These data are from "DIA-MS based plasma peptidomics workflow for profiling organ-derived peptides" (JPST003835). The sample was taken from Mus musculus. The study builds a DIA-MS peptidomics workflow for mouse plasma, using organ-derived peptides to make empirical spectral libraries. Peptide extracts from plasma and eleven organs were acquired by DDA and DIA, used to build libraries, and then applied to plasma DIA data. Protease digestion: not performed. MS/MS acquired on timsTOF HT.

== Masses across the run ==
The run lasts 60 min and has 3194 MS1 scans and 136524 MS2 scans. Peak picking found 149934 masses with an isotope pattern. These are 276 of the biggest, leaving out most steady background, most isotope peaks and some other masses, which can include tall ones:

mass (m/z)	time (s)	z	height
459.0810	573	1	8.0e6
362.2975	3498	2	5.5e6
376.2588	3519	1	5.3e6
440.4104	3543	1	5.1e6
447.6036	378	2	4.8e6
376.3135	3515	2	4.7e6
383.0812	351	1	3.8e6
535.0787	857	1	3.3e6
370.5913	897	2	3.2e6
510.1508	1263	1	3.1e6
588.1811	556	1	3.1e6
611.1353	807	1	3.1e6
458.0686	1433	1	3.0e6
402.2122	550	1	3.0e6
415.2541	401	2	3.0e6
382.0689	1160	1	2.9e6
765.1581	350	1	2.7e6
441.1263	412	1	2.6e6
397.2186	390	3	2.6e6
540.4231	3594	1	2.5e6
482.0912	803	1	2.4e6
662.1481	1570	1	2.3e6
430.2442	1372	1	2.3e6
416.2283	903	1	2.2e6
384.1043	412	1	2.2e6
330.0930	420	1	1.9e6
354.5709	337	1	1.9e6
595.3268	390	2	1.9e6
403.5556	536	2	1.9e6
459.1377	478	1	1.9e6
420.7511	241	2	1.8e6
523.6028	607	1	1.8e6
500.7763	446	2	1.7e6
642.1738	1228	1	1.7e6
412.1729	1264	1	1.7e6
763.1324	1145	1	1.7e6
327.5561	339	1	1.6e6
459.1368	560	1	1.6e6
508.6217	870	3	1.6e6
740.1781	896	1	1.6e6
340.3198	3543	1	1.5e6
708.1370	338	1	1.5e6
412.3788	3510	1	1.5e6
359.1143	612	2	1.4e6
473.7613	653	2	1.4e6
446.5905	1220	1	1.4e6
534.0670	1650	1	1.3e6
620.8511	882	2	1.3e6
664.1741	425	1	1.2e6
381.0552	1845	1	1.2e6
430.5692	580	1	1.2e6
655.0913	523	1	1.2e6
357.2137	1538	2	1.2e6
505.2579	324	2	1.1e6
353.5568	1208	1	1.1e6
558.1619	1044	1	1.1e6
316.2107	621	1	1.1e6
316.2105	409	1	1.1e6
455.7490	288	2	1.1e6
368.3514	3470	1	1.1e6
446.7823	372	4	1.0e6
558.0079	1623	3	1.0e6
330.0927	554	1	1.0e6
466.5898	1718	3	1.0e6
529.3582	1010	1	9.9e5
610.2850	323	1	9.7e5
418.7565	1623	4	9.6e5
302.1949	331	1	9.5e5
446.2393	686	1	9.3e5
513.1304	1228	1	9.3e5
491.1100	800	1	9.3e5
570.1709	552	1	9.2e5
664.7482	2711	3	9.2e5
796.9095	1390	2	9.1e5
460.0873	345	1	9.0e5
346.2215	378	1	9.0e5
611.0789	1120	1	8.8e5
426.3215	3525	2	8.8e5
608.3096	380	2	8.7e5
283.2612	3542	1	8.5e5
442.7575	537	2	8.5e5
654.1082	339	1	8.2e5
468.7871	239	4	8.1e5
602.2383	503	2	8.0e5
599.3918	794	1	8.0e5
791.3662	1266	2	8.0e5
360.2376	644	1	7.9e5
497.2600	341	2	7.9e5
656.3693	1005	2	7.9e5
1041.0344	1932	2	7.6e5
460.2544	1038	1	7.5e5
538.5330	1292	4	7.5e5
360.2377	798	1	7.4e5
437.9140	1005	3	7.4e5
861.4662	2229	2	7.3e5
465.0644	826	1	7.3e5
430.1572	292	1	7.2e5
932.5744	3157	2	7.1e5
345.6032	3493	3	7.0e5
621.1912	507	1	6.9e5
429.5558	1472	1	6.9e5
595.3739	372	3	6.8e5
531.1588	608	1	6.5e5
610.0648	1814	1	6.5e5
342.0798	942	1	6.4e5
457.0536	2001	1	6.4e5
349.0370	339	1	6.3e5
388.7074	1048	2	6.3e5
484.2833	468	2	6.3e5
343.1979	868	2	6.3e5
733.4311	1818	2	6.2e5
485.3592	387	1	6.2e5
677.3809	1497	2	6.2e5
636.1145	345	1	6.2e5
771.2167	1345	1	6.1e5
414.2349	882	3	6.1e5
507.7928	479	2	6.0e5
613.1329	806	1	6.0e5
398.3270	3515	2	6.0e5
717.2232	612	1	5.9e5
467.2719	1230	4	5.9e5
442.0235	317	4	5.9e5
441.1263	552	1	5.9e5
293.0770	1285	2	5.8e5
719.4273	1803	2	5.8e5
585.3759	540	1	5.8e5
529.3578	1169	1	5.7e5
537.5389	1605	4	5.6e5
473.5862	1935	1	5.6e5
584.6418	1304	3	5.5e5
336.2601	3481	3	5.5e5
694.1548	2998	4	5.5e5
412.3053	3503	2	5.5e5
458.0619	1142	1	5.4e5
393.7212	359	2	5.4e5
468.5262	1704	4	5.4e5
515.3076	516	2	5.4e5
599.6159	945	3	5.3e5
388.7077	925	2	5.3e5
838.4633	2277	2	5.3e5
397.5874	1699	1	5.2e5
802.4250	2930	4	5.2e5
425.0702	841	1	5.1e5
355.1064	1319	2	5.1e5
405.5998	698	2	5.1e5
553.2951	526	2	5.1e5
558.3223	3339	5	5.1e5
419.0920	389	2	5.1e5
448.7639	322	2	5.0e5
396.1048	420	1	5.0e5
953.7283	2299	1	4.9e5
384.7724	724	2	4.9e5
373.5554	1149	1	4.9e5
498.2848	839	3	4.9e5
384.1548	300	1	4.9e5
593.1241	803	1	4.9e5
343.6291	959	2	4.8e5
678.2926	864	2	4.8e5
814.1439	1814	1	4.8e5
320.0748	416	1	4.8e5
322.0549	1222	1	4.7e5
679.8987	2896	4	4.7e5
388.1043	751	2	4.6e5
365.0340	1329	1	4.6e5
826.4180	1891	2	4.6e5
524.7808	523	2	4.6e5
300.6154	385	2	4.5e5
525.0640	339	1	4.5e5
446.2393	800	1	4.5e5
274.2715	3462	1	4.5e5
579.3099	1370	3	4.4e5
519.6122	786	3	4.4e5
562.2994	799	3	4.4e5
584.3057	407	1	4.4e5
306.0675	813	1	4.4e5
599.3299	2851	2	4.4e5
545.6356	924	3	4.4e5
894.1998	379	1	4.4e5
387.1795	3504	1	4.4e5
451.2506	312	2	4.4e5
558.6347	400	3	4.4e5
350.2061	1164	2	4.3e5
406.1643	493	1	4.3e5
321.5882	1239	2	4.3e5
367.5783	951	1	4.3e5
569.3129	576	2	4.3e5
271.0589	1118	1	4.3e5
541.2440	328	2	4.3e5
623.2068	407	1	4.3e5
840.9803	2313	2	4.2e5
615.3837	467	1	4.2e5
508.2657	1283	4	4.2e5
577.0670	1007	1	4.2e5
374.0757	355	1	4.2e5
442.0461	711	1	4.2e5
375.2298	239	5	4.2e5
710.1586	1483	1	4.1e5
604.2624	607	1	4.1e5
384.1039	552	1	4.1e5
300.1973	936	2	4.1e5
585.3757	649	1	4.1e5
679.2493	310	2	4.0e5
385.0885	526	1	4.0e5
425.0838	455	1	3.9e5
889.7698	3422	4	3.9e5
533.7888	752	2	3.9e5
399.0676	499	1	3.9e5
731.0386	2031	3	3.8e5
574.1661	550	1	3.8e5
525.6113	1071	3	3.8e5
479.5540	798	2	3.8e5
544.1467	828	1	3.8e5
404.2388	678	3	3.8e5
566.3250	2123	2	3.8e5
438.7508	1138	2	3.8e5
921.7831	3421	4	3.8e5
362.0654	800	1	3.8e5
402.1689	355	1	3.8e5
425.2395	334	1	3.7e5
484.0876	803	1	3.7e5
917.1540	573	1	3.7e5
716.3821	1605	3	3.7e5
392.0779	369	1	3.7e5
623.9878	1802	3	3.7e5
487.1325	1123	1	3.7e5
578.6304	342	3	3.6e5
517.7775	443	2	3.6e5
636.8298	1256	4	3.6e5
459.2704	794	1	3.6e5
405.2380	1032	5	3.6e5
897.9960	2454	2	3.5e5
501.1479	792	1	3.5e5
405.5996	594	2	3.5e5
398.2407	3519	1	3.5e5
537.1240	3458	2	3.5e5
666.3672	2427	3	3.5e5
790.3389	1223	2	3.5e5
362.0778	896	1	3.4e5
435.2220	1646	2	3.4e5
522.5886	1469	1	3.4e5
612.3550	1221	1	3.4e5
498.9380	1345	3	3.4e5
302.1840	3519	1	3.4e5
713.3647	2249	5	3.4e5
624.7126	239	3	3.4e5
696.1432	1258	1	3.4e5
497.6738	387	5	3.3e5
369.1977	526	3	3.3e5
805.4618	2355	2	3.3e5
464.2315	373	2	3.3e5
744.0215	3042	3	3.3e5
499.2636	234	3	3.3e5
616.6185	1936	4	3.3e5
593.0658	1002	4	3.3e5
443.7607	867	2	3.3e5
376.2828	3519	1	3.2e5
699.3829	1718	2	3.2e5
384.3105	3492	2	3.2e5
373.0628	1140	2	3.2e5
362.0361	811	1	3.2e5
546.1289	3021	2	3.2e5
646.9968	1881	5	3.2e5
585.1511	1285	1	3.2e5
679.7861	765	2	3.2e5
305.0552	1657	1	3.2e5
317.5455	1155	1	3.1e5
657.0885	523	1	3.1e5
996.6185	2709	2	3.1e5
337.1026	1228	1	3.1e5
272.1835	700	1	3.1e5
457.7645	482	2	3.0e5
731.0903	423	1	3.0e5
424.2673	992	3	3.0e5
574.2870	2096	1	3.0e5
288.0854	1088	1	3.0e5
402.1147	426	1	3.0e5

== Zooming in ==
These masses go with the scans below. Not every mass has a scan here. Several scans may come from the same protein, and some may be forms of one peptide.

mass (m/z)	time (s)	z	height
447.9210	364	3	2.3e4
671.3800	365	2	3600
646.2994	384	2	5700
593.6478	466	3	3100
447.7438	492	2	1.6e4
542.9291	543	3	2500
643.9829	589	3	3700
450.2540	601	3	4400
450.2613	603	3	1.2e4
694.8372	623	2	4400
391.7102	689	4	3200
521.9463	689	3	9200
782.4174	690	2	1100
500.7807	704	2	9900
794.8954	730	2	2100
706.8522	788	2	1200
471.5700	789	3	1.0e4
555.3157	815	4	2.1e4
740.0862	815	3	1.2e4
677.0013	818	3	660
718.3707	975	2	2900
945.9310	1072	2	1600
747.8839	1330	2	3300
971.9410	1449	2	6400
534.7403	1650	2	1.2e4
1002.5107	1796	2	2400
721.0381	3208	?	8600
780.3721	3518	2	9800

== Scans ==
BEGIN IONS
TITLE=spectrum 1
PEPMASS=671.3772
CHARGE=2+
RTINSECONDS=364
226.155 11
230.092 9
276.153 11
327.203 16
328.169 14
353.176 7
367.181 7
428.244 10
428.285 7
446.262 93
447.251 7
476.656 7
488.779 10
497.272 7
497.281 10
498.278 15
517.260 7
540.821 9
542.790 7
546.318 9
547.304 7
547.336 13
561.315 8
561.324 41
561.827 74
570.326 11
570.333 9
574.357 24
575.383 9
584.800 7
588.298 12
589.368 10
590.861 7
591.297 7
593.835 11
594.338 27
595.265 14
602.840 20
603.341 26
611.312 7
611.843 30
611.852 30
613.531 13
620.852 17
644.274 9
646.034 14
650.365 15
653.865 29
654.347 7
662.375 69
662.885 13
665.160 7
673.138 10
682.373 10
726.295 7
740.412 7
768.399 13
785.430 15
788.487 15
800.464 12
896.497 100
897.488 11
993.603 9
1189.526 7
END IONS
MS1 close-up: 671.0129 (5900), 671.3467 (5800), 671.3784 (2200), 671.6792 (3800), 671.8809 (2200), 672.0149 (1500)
Peak labels: 446.262 y4, 574.357 y5 +K, 788.487 y7 +TL, 328.169 b3 +GRN, 768.399 b7, 896.497 b8 +K, 497.281 b9++ +P, 561.324 b10++ +K, 611.852 b11++ +T, 428.244 y4-H2O, 602.840 b11-H2O++, 603.341 b11-NH3++, 740.412 a7, 662.375 p-H2O++, 226.155 KP internal, 327.203 PKT internal
Best candidate: GRNPETLKPKTT (very strong)

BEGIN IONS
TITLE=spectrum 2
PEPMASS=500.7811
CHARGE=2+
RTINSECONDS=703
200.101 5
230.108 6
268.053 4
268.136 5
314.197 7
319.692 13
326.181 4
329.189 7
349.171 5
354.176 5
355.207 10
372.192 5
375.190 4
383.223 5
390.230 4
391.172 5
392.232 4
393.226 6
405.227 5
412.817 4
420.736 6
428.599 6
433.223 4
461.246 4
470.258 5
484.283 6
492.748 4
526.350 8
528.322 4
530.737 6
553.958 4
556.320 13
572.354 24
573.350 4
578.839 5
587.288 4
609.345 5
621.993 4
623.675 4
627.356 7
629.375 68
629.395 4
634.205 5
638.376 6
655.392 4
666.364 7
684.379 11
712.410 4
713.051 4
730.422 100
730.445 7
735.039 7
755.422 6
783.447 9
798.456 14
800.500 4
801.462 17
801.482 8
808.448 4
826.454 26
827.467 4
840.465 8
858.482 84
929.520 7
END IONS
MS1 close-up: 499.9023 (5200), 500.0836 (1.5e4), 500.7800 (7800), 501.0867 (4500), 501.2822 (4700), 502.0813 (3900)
Peak labels: 572.354 y6, 629.375 y7 +G, 730.422 y8 +T, 801.462 y9 +A, 858.482 y10 +G, 929.520 y11 +A, 200.101 b3 +AAG, 372.192 b5 +AT, 826.454 b10, 712.410 y8-H2O, 783.447 y9-H2O, 392.232 y9-H2O++, 840.465 y10-H2O, 420.736 y10-H2O++, 354.176 b5-H2O, 808.448 b10-H2O, 798.456 a10
Best candidate: AAGATGARGLVG (very strong)

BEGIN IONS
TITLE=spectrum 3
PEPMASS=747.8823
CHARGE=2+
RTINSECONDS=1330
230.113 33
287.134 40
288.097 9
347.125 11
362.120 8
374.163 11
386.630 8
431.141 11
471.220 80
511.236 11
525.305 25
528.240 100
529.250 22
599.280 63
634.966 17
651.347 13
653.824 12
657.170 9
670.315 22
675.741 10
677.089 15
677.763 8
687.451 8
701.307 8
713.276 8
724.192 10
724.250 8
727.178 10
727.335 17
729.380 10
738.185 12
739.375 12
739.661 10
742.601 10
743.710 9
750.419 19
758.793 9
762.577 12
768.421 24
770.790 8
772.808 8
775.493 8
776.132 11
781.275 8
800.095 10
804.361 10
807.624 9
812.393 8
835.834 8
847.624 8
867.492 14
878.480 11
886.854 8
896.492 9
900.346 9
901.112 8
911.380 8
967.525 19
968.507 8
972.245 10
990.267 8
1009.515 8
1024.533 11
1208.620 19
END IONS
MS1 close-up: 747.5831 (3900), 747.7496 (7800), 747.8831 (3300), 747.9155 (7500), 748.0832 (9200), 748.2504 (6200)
Peak labels: 230.113 y2 +PN, 287.134 y3 +G, 374.163 y4 +S, 471.220 y5 +P, 528.240 y6 +G, 599.280 y7 +A, 670.315 y8 +A, 727.335 y9 +G, 525.305 b6, 768.421 b9 +GSV, 896.492 b11 +GA, 967.525 b12 +A, 1024.533 b13 +G, 1208.620 b15 +PS, 651.347 b8-H2O, 750.419 b9-H2O, 878.480 b11-H2O, 739.375 p-NH3++
Best candidate: GIVGPTGSVGAAGPSGPN (very strong)

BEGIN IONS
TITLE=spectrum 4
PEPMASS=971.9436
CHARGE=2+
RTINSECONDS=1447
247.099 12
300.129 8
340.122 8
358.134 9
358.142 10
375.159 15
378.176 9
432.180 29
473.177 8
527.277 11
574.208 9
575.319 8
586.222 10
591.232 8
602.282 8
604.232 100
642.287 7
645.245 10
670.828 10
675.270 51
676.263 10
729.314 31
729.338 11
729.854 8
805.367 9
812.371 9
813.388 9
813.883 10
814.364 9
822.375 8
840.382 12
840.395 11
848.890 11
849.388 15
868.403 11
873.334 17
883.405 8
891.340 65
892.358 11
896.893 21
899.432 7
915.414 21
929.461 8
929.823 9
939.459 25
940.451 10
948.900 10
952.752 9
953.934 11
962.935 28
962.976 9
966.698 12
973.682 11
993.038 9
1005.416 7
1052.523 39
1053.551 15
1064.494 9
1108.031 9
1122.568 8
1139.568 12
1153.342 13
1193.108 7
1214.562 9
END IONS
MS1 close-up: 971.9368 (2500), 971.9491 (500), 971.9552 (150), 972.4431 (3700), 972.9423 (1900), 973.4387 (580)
Peak labels: 247.099 y3 +GGN, 375.159 y5 +GA, 432.180 y6 +G, 604.232 y8 +GD, 675.270 y9 +A, 891.340 y11 +SE, 1214.562 y14 +PLL, 729.338 y16++ +RS, 822.375 y18++ +GE, 915.414 y20++ +AD, 642.287 b6, 729.314 b7 +S, 939.459 b9 +PL, 1052.523 b10 +L, 1139.568 b11 +S, 813.388 b17++, 848.890 b18++ +A, 300.129 y4-H2O, 358.134 y5-NH3, 586.222 y8-H2O, 873.334 y11-H2O, 813.883 y18-NH3++, 840.382 b18-NH3++, 868.403 b19-H2O++, 896.893 b20-H2O++, 962.935 p-H2O++, 849.388 b18++ M+1
Best candidate: [Acetyl]-AADGERSPLLSEAGDGGAGGN (very strong)

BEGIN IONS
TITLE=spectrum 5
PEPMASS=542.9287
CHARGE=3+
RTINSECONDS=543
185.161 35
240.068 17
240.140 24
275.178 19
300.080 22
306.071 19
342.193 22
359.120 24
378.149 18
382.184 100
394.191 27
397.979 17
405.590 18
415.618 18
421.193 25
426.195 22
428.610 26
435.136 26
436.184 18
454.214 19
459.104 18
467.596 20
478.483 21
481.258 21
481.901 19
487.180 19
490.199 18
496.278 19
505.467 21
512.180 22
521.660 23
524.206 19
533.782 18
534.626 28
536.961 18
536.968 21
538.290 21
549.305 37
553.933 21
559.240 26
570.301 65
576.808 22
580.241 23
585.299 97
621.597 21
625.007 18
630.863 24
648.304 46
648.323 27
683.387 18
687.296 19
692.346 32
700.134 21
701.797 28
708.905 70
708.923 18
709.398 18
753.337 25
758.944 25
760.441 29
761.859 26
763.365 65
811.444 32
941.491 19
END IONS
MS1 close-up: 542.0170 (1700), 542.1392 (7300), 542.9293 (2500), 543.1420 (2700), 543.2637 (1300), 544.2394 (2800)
Peak labels: 570.301 y6, 683.387 y7 +L, 342.193 y7++, 811.444 y8 +Q, 585.299 y11++ +TQE, 692.346 y13++ +DV, 359.120 b3 +NED, 559.240 b5 +VT, 687.296 b6 +Q
Best candidate: NEDVTQEQLGGAKTH (very strong)

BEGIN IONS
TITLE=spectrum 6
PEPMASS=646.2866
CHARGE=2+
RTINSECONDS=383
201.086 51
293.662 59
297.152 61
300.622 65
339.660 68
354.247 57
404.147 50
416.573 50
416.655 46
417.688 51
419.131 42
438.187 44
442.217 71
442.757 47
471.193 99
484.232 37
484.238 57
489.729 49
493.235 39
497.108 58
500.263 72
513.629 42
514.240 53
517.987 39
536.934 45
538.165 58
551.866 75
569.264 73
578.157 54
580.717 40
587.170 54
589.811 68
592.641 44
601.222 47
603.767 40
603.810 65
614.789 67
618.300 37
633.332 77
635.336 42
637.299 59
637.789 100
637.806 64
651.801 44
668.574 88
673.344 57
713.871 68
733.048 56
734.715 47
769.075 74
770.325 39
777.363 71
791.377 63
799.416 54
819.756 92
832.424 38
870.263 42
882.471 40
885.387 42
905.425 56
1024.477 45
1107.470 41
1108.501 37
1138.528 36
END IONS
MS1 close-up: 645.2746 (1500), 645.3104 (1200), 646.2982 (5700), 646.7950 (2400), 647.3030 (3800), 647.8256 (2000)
Peak labels: 777.363 y7, 905.425 y8 +Q, 1107.470 y10 +DS
Best candidate: SPDSQEDESGIK (weak)

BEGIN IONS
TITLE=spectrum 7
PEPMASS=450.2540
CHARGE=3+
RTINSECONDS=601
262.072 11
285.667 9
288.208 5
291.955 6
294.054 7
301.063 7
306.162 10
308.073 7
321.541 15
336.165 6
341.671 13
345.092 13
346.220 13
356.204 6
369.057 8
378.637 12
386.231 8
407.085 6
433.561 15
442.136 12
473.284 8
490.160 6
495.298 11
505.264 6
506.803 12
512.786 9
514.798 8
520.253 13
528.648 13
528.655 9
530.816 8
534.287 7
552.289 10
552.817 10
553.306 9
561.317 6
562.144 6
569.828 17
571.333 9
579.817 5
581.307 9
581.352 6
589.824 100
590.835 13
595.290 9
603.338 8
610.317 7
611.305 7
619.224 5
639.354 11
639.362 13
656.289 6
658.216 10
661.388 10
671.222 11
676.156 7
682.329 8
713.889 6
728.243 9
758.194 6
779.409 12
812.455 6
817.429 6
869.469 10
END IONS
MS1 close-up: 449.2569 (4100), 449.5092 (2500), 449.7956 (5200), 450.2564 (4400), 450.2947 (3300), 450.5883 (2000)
Peak labels: 288.208 y2 +IR, 473.284 y4 +QG, 285.667 y5++ +P, 512.786 y10++, 561.317 y11++ +P, 589.824 y12++ +G, 639.354 y13++ +V, 779.409 b9, 553.306 y5-NH3, 581.307 y12-NH3++, 552.289 PRGPSG internal
Best candidate: AVGPRGPSGPQGIR (very strong)

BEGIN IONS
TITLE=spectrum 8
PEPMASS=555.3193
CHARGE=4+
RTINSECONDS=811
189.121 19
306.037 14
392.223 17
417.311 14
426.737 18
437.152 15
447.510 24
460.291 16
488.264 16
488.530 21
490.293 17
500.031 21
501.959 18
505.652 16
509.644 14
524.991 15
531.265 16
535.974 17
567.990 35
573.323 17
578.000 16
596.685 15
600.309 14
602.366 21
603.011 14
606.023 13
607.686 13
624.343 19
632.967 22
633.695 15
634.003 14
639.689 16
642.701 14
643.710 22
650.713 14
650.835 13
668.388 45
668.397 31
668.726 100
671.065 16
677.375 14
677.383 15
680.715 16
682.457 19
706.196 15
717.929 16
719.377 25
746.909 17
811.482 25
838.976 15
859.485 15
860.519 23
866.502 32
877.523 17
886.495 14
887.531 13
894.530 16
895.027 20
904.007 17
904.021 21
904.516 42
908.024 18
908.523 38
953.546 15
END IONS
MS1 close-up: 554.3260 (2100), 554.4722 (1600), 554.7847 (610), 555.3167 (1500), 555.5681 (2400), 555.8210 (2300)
Peak labels: 189.121 y2 +LG, 490.293 y9++, 746.909 y13++, 860.519 y15++ +VK, 904.021 y16++ +S, 603.011 y16+++, 953.546 y17++ +V, 668.388 y18+++ +P, 639.689 b17+++, 677.383 b18+++ +L, 895.027 y16-H2O++, 668.726 y18+++ M+1, 904.516 y16++ M+1
Best candidate: SQPVSVKERIDNKRHAALLG (strong)

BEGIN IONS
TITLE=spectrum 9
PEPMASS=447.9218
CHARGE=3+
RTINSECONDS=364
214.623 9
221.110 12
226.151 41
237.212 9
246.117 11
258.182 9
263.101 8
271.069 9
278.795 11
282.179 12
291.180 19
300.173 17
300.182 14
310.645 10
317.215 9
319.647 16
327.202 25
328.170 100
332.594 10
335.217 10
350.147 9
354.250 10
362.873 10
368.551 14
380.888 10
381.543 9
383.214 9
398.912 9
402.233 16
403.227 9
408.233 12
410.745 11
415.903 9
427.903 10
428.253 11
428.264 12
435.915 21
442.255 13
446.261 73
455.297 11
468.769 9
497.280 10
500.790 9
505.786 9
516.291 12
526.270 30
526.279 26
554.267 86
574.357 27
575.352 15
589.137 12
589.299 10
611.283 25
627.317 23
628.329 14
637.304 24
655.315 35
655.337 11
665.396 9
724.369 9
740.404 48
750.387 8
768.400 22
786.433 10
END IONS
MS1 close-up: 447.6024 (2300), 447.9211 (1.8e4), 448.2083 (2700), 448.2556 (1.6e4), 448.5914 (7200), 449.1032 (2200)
Same neutral mass as scan 1, at another charge and at about the same time. Shared peaks include scan 1's b3, b7, b9++, y4 and y5.
Peak labels: 221.110 y2 +TT, 446.261 y4 +PK, 574.357 y5 +K, 328.170 b3 +GRN, 554.267 b5 +PE, 655.315 b6 +T, 768.400 b7 +L, 497.280 b9++ +KP, 428.253 y4-H2O, 335.217 y6-H2O++, 637.304 b6-H2O, 319.647 b6-NH3++, 750.387 b7-H2O, 300.182 a3, 526.270 a5, 627.317 a6, 740.404 a7, 327.202 PKT internal, 354.250 KPK internal, 455.297 KPKT internal
Best candidate: GRNPETLKPKTT (very strong)

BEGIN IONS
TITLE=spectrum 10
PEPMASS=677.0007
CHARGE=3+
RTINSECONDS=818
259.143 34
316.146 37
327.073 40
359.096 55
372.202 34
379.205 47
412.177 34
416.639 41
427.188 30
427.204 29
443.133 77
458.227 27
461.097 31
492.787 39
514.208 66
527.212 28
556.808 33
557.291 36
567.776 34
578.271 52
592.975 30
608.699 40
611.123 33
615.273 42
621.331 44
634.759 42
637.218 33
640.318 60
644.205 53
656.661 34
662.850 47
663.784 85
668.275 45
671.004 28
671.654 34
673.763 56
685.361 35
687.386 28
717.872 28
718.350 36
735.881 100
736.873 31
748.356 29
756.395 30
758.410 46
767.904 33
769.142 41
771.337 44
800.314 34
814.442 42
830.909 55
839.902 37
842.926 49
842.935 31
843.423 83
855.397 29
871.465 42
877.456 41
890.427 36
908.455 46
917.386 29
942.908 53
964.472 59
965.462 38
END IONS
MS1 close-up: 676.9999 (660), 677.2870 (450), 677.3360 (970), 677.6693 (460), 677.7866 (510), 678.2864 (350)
Peak labels: 814.442 y8, 871.465 y9 +G, 556.808 y11++ +QL, 621.331 y12++ +E, 685.361 y13++ +Q, 735.881 y14++ +T, 842.926 y16++ +DV, 964.472 y18++ +NE, 917.386 b8, 671.004 p-H2O+++, 458.227 VTQE internal, 843.423 y16++ M+1
Best candidate: TNEDVTQEQLGGAKTHTTV (very strong)

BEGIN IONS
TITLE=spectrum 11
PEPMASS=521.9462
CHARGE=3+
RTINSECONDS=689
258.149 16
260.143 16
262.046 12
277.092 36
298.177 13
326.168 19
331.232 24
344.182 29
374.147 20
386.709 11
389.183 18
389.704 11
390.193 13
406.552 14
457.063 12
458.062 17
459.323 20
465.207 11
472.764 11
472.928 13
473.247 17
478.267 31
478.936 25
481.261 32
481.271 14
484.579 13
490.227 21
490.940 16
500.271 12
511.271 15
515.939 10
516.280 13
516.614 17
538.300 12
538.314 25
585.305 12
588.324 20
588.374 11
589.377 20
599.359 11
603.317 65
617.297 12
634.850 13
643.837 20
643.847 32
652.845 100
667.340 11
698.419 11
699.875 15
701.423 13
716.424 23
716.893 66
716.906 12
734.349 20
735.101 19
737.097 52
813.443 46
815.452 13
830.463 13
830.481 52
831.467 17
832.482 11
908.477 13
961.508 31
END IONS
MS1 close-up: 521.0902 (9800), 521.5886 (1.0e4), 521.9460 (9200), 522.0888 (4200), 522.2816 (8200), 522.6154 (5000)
Peak labels: 331.232 y3 +LAK, 459.323 y4 +K, 588.374 y5 +E, 716.424 y6 +Q, 830.481 y7 +N, 961.508 y8 +M, 481.261 y8++, 588.324 y10++ +TI, 652.845 y11++ +E, 716.893 y12++ +K, 478.267 y12+++, 260.143 b2 +MK, 389.183 b3 +E, 490.227 b4 +T, 603.317 b5 +I, 734.349 b6 +M, 617.297 b10++, 698.419 y6-H2O, 813.443 y7-NH3, 643.847 y11-H2O++, 585.305 b5-H2O, 515.939 p-H2O+++, 516.280 p-NH3+++, 326.168 ETI-H2O internal, 344.182 ETI internal, 374.147 MNQ internal, 516.614 p-NH3+++ M+1
Best candidate: MKETIMNQEKLAK (very strong)

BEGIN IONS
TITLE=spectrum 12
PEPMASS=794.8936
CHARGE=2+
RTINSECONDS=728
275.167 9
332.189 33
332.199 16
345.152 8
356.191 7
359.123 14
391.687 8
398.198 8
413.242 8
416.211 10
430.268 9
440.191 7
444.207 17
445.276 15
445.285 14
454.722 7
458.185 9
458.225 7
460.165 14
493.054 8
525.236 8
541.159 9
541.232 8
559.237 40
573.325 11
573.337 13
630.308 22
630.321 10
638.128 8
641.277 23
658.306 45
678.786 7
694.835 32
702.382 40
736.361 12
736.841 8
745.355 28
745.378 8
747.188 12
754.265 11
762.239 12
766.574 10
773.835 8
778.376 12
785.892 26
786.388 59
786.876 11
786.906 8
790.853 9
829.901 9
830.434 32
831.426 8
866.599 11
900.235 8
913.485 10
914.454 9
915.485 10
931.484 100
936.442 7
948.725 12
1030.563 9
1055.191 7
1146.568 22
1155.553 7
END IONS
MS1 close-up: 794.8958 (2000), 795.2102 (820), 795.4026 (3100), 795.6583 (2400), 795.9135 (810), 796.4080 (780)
Peak labels: 275.167 y3 +GAK, 332.189 y4 +G, 445.276 y5 +L, 573.337 y6 +Q, 702.382 y7 +E, 830.434 y8 +Q, 931.484 y9 +T, 1030.563 y10 +V, 694.835 y13++ +NED, 745.355 y14++ +T, 444.207 b4, 559.237 b5 +D, 658.306 b6 +V, 913.485 y9-H2O, 914.454 y9-NH3, 736.361 y14-H2O++, 736.841 y14-NH3++, 541.232 b5-H2O, 641.277 b6-NH3, 416.211 a4, 630.308 a6, 785.892 p-H2O++, 786.388 p-NH3++, 356.191 QLGG internal, 458.185 NEDV internal, 458.225 VTQE internal, 460.165 TNED internal
Best candidate: VTNEDVTQEQLGGAK (very strong)

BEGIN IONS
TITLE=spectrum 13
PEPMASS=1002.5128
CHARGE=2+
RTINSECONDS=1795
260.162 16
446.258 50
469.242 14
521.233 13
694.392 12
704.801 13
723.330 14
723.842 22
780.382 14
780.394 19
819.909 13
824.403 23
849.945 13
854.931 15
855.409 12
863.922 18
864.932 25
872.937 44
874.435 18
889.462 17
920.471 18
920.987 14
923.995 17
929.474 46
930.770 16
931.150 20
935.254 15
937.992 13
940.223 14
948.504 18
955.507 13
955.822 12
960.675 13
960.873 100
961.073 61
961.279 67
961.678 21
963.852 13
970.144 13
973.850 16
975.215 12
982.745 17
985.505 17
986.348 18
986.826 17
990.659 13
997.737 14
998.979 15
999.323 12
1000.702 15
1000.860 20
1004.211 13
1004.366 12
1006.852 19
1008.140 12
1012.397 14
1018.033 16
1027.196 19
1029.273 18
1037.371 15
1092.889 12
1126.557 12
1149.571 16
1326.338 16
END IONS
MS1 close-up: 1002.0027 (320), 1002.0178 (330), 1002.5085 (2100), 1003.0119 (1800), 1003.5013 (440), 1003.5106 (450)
Peak labels: 260.162 y2 +LQ, 446.258 y4 +SV, 849.945 y16++, 521.233 b5, 723.330 b14++, 872.937 b17++ +ISV, 929.474 b18++ +L, 863.922 b17-H2O++, 920.471 b18-H2O++
Best candidate: ASFSQGPINSANRDISVLQ (strong)

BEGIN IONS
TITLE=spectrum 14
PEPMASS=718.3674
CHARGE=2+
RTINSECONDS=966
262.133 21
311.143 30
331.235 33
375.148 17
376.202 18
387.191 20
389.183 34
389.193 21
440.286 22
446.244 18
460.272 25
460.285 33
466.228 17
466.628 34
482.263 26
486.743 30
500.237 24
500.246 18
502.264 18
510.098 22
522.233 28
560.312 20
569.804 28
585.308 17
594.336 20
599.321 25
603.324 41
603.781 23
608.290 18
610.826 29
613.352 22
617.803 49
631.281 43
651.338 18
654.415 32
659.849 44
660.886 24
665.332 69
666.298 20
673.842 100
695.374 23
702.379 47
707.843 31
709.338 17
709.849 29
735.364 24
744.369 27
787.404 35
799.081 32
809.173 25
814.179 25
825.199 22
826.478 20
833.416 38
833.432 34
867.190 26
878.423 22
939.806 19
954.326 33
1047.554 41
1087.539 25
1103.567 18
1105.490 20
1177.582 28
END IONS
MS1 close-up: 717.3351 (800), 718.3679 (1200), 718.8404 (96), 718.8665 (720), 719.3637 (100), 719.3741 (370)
Against scan 11, this peptide measures about 128.10 Da lighter. The peaks in common include that scan's b3 and b5. Shifted by that mass: scan 11's y4 to 331.235 (y3 here), y5 to 460.272 (y4 here), y7 to 702.379 (y6 here), y8 to 833.416 (y7 here).
Peak labels: 331.235 y3 +KLA, 460.272 y4 +E, 702.379 y6 +NQ, 833.416 y7 +M, 1047.554 y9 +TI, 389.183 b3 +MKE, 603.324 b5 +TI, 1105.490 b9, 673.842 b11++ +KL, 585.308 b5-H2O, 608.290 b10-H2O++, 665.332 b11-NH3++, 709.849 p-NH3++, 500.246 NQEK internal
Best candidate: MKETIMNQEKLA (very strong)

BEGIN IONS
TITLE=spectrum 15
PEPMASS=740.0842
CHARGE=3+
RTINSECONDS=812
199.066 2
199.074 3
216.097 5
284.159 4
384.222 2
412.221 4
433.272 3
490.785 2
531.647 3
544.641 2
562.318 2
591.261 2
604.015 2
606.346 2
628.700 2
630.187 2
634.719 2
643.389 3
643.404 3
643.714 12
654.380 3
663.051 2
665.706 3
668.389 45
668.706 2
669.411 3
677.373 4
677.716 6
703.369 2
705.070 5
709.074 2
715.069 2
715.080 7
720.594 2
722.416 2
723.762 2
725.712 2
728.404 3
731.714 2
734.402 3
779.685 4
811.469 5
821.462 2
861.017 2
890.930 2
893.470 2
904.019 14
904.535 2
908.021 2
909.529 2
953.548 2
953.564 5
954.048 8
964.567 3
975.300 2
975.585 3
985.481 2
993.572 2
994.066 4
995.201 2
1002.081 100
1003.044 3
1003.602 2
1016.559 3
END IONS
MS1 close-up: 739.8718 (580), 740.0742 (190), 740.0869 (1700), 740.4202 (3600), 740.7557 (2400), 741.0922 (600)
Same neutral mass as scan 8, at another charge and at about the same time. Shared peaks include that scan's y16++, y17++ and y18+++.
Peak labels: 433.272 y8++, 904.019 y16++, 953.548 y17++ +V, 1002.081 y18++ +P, 668.389 y18+++, 216.097 b2 +SQ, 412.221 b4 +PV, 993.572 y18-NH3++, 199.074 b2-NH3, 384.222 a4, 734.402 p-NH3+++, 284.159 PVS internal, 994.066 y18-NH3++ M+1
Best candidate: SQPVSVKERIDNKRHAALLG (weak)

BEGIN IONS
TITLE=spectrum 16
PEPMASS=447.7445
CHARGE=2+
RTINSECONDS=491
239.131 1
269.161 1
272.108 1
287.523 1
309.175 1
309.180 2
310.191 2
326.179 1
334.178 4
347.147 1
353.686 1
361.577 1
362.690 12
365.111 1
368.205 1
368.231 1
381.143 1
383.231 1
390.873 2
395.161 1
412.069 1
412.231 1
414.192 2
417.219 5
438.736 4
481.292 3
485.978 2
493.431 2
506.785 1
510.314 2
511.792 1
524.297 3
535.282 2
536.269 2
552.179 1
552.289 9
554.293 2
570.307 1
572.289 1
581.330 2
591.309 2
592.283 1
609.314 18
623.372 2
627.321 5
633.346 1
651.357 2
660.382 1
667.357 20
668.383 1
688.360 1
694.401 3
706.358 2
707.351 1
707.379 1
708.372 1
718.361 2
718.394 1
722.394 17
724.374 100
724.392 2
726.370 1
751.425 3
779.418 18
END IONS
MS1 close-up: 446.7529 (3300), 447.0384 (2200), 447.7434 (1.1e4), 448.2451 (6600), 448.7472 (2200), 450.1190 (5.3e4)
Against scan 7, the neutral mass is about 454.27 Da lighter. Shared peaks include scan 7's b9. Moved by the same mass, divided by the ion's charge: that scan's y11++ to 334.178 (y7++ here), y12++ to 362.690 (y8++ here), y13++ to 412.231 (y9++ here).
Peak labels: 414.192 y5, 570.307 y6 +R, 667.357 y7 +P, 334.178 y7++, 724.374 y8 +G, 362.690 y8++, 412.231 y9++ +V, 481.292 b5, 722.394 b8 +GPS, 779.418 b9 +G, 552.289 y6-H2O, 706.358 y8-H2O, 707.351 y8-NH3, 353.686 y8-H2O++, 309.180 b7-H2O++, 694.401 a8, 751.425 a9, 438.736 p-H2O++, 368.205 GPRG internal
Best candidate: AVGPRGPSGP (very strong)

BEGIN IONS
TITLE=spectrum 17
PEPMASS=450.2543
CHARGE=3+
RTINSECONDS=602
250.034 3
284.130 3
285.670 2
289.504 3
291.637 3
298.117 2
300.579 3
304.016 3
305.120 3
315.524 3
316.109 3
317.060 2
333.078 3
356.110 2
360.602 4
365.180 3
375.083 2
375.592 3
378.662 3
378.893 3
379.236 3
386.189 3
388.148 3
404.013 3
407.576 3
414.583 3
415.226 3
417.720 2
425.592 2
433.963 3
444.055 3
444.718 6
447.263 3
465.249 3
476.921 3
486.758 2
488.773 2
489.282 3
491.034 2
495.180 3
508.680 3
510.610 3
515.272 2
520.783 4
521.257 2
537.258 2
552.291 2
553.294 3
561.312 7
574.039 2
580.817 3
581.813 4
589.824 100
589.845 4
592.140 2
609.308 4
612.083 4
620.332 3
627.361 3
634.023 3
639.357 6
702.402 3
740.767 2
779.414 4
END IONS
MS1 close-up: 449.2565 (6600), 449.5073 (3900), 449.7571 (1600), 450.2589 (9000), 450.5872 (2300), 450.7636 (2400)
The same precursor as scan 7 and at about the same time. Shared peaks include scan 7's b9, y5++, y11++, y12++ and y13++.
Peak labels: 285.670 y5++, 627.361 y6 +G, 561.312 y11++, 589.824 y12++ +G, 639.357 y13++ +V, 779.414 b9, 580.817 y12-H2O++, 552.291 PRGPSG internal
Best candidate: AVGPRGPSGPQGIR (strong)

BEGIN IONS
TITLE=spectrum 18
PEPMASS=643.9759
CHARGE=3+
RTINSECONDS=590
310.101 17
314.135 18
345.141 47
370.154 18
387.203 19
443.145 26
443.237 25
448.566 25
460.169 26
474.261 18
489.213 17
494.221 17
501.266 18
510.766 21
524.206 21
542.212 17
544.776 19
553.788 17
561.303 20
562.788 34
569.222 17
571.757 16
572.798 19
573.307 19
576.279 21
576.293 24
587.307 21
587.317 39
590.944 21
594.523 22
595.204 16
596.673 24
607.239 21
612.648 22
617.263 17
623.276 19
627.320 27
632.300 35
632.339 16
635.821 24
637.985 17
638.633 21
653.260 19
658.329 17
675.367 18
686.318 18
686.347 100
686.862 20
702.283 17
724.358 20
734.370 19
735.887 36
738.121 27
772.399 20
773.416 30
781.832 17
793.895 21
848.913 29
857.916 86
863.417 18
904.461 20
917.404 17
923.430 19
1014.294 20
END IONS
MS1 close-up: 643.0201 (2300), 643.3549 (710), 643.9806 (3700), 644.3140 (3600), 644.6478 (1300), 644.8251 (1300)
Relative to scan 10, the neutral mass is about 99.07 Da lighter. Shifted by that mass, divided by the ion's charge: scan 10's y9 to 772.399 (y8 here), y13++ to 635.821 (y12++ here), y14++ to 686.347 (y13++ here).
Peak labels: 587.317 y5, 772.399 y8 +GGA, 443.237 y9++ +L, 635.821 y12++ +QEQ, 686.347 y13++ +T, 735.887 y14++ +V, 857.916 y16++ +ED, 345.141 b3 +TNE, 460.169 b4 +D, 562.788 y11-H2O++, 627.320 y12-NH3++, 848.913 y16-H2O++, 443.145 b4-NH3, 542.212 b5-NH3, 637.985 p-H2O+++
Best candidate: TNEDVTQEQLGGAKTHTT (strong)

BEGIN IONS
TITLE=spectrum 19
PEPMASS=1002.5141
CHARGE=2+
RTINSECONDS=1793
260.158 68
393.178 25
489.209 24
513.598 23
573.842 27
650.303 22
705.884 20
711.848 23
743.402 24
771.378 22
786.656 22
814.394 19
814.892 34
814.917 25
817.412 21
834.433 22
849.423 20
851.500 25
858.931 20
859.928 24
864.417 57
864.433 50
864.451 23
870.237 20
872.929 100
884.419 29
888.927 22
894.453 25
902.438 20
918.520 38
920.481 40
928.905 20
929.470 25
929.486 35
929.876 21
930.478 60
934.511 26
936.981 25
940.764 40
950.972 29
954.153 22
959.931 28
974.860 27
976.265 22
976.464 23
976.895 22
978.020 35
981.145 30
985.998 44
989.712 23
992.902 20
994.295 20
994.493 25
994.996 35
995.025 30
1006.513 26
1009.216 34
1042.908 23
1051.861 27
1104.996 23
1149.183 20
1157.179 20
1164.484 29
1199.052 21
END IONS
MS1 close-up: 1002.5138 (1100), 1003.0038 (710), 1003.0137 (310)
Same precursor as scan 13 and at about the same time. Shared peaks include scan 13's b17++, b18++ and y2.
Peak labels: 260.158 y2 +LQ, 393.178 b4, 902.438 b9, 872.929 b17++, 929.470 b18++ +L, 884.419 b9-H2O, 814.394 b16-H2O++, 814.892 b16-NH3++, 864.417 b17-NH3++
Best candidate: ASFSQGPINSANRDISVLQ (weak)

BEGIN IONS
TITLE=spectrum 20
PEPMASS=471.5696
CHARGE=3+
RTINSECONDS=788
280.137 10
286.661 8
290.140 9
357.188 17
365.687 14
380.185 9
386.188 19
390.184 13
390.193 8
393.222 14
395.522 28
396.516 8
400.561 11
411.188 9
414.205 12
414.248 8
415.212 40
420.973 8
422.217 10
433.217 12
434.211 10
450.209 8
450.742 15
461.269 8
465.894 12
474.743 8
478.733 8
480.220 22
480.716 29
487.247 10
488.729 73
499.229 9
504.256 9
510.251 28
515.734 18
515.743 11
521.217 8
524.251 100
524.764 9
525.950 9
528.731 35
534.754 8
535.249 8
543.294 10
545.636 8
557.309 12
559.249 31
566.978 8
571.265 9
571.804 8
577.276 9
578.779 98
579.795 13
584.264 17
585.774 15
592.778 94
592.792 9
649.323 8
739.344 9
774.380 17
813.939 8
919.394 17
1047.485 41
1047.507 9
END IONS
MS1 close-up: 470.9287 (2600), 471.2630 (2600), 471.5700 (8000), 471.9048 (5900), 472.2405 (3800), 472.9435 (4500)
Peak labels: 286.661 b5++, 774.380 b7 +DS, 488.729 b9++ +MA, 1047.485 b10 +A, 524.251 b10++, 592.778 b11++ +H, 649.323 b12++ +L, 480.220 b9-NH3++, 515.734 b10-NH3++, 584.264 b11-NH3++, 465.894 p-NH3+++, 357.188 REA internal, 393.222 AAHL internal
Best candidate: KSREADSMAAHLP (very strong)

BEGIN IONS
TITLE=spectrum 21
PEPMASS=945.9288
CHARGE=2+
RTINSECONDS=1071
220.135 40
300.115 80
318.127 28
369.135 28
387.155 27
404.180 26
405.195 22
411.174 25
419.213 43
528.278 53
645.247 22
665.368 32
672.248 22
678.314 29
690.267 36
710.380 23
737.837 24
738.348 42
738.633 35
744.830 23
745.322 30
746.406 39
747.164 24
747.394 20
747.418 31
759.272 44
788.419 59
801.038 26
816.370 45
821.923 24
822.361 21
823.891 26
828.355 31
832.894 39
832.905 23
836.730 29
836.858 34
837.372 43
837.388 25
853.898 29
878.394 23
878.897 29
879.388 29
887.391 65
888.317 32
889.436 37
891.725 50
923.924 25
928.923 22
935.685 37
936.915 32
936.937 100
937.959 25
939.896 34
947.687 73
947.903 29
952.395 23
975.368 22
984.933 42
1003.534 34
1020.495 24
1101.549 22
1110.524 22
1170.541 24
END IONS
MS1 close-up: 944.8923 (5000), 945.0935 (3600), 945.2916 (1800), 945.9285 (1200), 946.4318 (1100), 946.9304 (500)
Peak labels: 419.213 y4, 746.406 y7 +KQA, 1003.534 y10 +SGI, 853.898 y16++, 300.115 b3 +SPD, 387.155 b4 +S, 759.272 b7 +QED, 888.317 b8 +E, 975.368 b9 +S, 836.858 b16++, 887.391 b17++ +T, 369.135 b4-H2O, 828.355 b16-NH3++, 878.394 b17-H2O++, 936.937 p-H2O++, 672.248 PDSQED internal, 878.897 b17-H2O++ M+1
Best candidate: SPDSQEDESGIKQAAETV (very strong)

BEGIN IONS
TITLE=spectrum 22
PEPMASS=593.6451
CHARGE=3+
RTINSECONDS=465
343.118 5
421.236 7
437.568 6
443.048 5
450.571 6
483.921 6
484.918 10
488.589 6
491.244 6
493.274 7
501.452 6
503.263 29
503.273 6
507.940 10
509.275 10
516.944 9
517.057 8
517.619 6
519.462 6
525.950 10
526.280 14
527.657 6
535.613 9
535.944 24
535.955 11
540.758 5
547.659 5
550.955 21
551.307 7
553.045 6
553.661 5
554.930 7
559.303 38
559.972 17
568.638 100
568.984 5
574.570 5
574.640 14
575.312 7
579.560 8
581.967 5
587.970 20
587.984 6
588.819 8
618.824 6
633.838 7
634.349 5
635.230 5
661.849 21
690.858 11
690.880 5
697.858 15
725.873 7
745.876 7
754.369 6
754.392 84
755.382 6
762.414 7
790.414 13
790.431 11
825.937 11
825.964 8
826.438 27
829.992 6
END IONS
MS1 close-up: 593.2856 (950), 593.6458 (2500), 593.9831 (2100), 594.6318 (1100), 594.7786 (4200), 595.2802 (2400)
Peak labels: 697.858 y14++, 790.414 y16++ +GK, 825.937 y17++ +A, 550.955 y17+++, 574.640 y18+++ +A, 661.849 b14++, 725.873 b15++ +Q, 754.392 b16++ +G, 745.876 b16-NH3++, 587.970 p-NH3+++
Best candidate: GAAGKEGIRGPRGDQGPVG (strong)

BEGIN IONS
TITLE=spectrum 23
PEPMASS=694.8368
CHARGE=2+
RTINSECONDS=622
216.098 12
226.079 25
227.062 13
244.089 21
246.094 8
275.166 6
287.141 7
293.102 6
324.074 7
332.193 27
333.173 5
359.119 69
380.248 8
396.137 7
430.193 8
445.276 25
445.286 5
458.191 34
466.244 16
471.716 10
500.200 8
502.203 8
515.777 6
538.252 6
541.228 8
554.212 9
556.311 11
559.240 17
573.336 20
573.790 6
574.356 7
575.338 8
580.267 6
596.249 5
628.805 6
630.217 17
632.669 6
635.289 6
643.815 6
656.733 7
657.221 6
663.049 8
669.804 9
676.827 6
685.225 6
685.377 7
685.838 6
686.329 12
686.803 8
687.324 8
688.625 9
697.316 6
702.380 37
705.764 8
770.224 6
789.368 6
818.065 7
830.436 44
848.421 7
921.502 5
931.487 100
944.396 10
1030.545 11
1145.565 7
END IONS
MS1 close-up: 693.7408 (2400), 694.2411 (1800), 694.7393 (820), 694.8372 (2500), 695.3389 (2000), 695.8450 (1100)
Against scan 12, this peptide measures about 200.11 Da lighter. Shared peaks include scan 12's y4, y5, y6, y7, y8, y9 and y10. Moved by the same mass: that scan's b4 to 244.089 (b2 here), b5 to 359.119 (b3 here), b6 to 458.191 (b4 here).
Peak labels: 332.193 y4, 445.276 y5 +L, 573.336 y6 +Q, 702.380 y7 +E, 830.436 y8 +Q, 931.487 y9 +T, 466.244 y9++, 1030.545 y10 +V, 515.777 y10++, 1145.565 y11 +D, 244.089 b2 +NE, 359.119 b3 +D, 458.191 b4 +V, 559.240 b5 +T, 944.396 b8 +QEQ, 556.311 y6-NH3, 628.805 y12-H2O++, 226.079 b2-H2O, 541.228 b5-H2O, 216.098 a2, 430.193 a4, 685.838 p-H2O++, 686.329 p-NH3++
Best candidate: NEDVTQEQLGGAK (very strong)

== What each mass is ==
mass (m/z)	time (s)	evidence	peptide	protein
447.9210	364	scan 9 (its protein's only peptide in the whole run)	GRNPETLKPKTT	Cox16 (rests on one peptide)
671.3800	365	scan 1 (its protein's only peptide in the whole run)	GRNPETLKPKTT	Cox16 (rests on one peptide)
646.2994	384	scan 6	SPDSQEDESGIK (uncertain)	Lypla1, if the peptide is right
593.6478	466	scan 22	GAAGKEGIRGPRGDQGPVG	Col1a2
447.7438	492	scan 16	AVGPRGPSGP	Col1a2
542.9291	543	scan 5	NEDVTQEQLGGAKTH	Pccb
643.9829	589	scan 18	TNEDVTQEQLGGAKTHTT	Pccb
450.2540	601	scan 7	AVGPRGPSGPQGIR	Col1a2
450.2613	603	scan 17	AVGPRGPSGPQGIR	Col1a2
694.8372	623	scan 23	NEDVTQEQLGGAK	Pccb
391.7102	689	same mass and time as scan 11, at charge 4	MKETIMNQEKLAK	Btf3
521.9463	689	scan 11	MKETIMNQEKLAK	Btf3
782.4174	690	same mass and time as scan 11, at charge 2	MKETIMNQEKLAK	Btf3
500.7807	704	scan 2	AAGATGARGLVG	Col1a2
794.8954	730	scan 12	VTNEDVTQEQLGGAK	Pccb
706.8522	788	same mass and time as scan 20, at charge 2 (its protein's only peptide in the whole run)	KSREADSMAAHLP	Mbip (rests on one peptide)
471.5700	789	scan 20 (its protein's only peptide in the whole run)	KSREADSMAAHLP	Mbip (rests on one peptide)
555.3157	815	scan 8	SQPVSVKERIDNKRHAALLG	Pccb
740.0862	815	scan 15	SQPVSVKERIDNKRHAALLG (uncertain)	Pccb, if the peptide is right
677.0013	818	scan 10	TNEDVTQEQLGGAKTHTTV	Pccb
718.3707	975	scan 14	MKETIMNQEKLA	Btf3
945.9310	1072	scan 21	SPDSQEDESGIKQAAETV	Lypla1
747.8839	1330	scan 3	GIVGPTGSVGAAGPSGPN	Col1a2
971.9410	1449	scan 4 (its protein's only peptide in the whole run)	[Acetyl]-AADGERSPLLSEAGDGGAGGN	Pip4p1 (rests on one peptide)
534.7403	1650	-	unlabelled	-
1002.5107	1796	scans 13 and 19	ASFSQGPINSANRDISVLQ	Lypla1
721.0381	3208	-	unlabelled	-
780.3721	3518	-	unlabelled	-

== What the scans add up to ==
- Scans 2, 3, 7, 16, 17 and 22: 5 peptides of Collagen alpha-2(I) chain (Col1a2, Q01149). These scans cover residues 341-352, 757-774, 817-835 and 998-1011 of its 1372 residues.
- Scans 5, 8, 10, 12, 18 and 23: 6 peptides of Propionyl-CoA carboxylase beta chain, mitochondrial (Pccb, Q99MN9). These scans cover residues 32-51 and 236-255 of its 541 residues. Scan 15 may belong here too.
- Scans 11 and 14: 2 peptides of Transcription factor BTF3 (Btf3, Q64152). These scans cover residues 43-55 of its 204 residues.
- Scans 13 and 21: 2 peptides of Acyl-protein thioesterase 1 (Lypla1, P97823). These scans cover residues 79-96 and 150-168 of its 230 residues. Scans 6 and 19 may belong here too.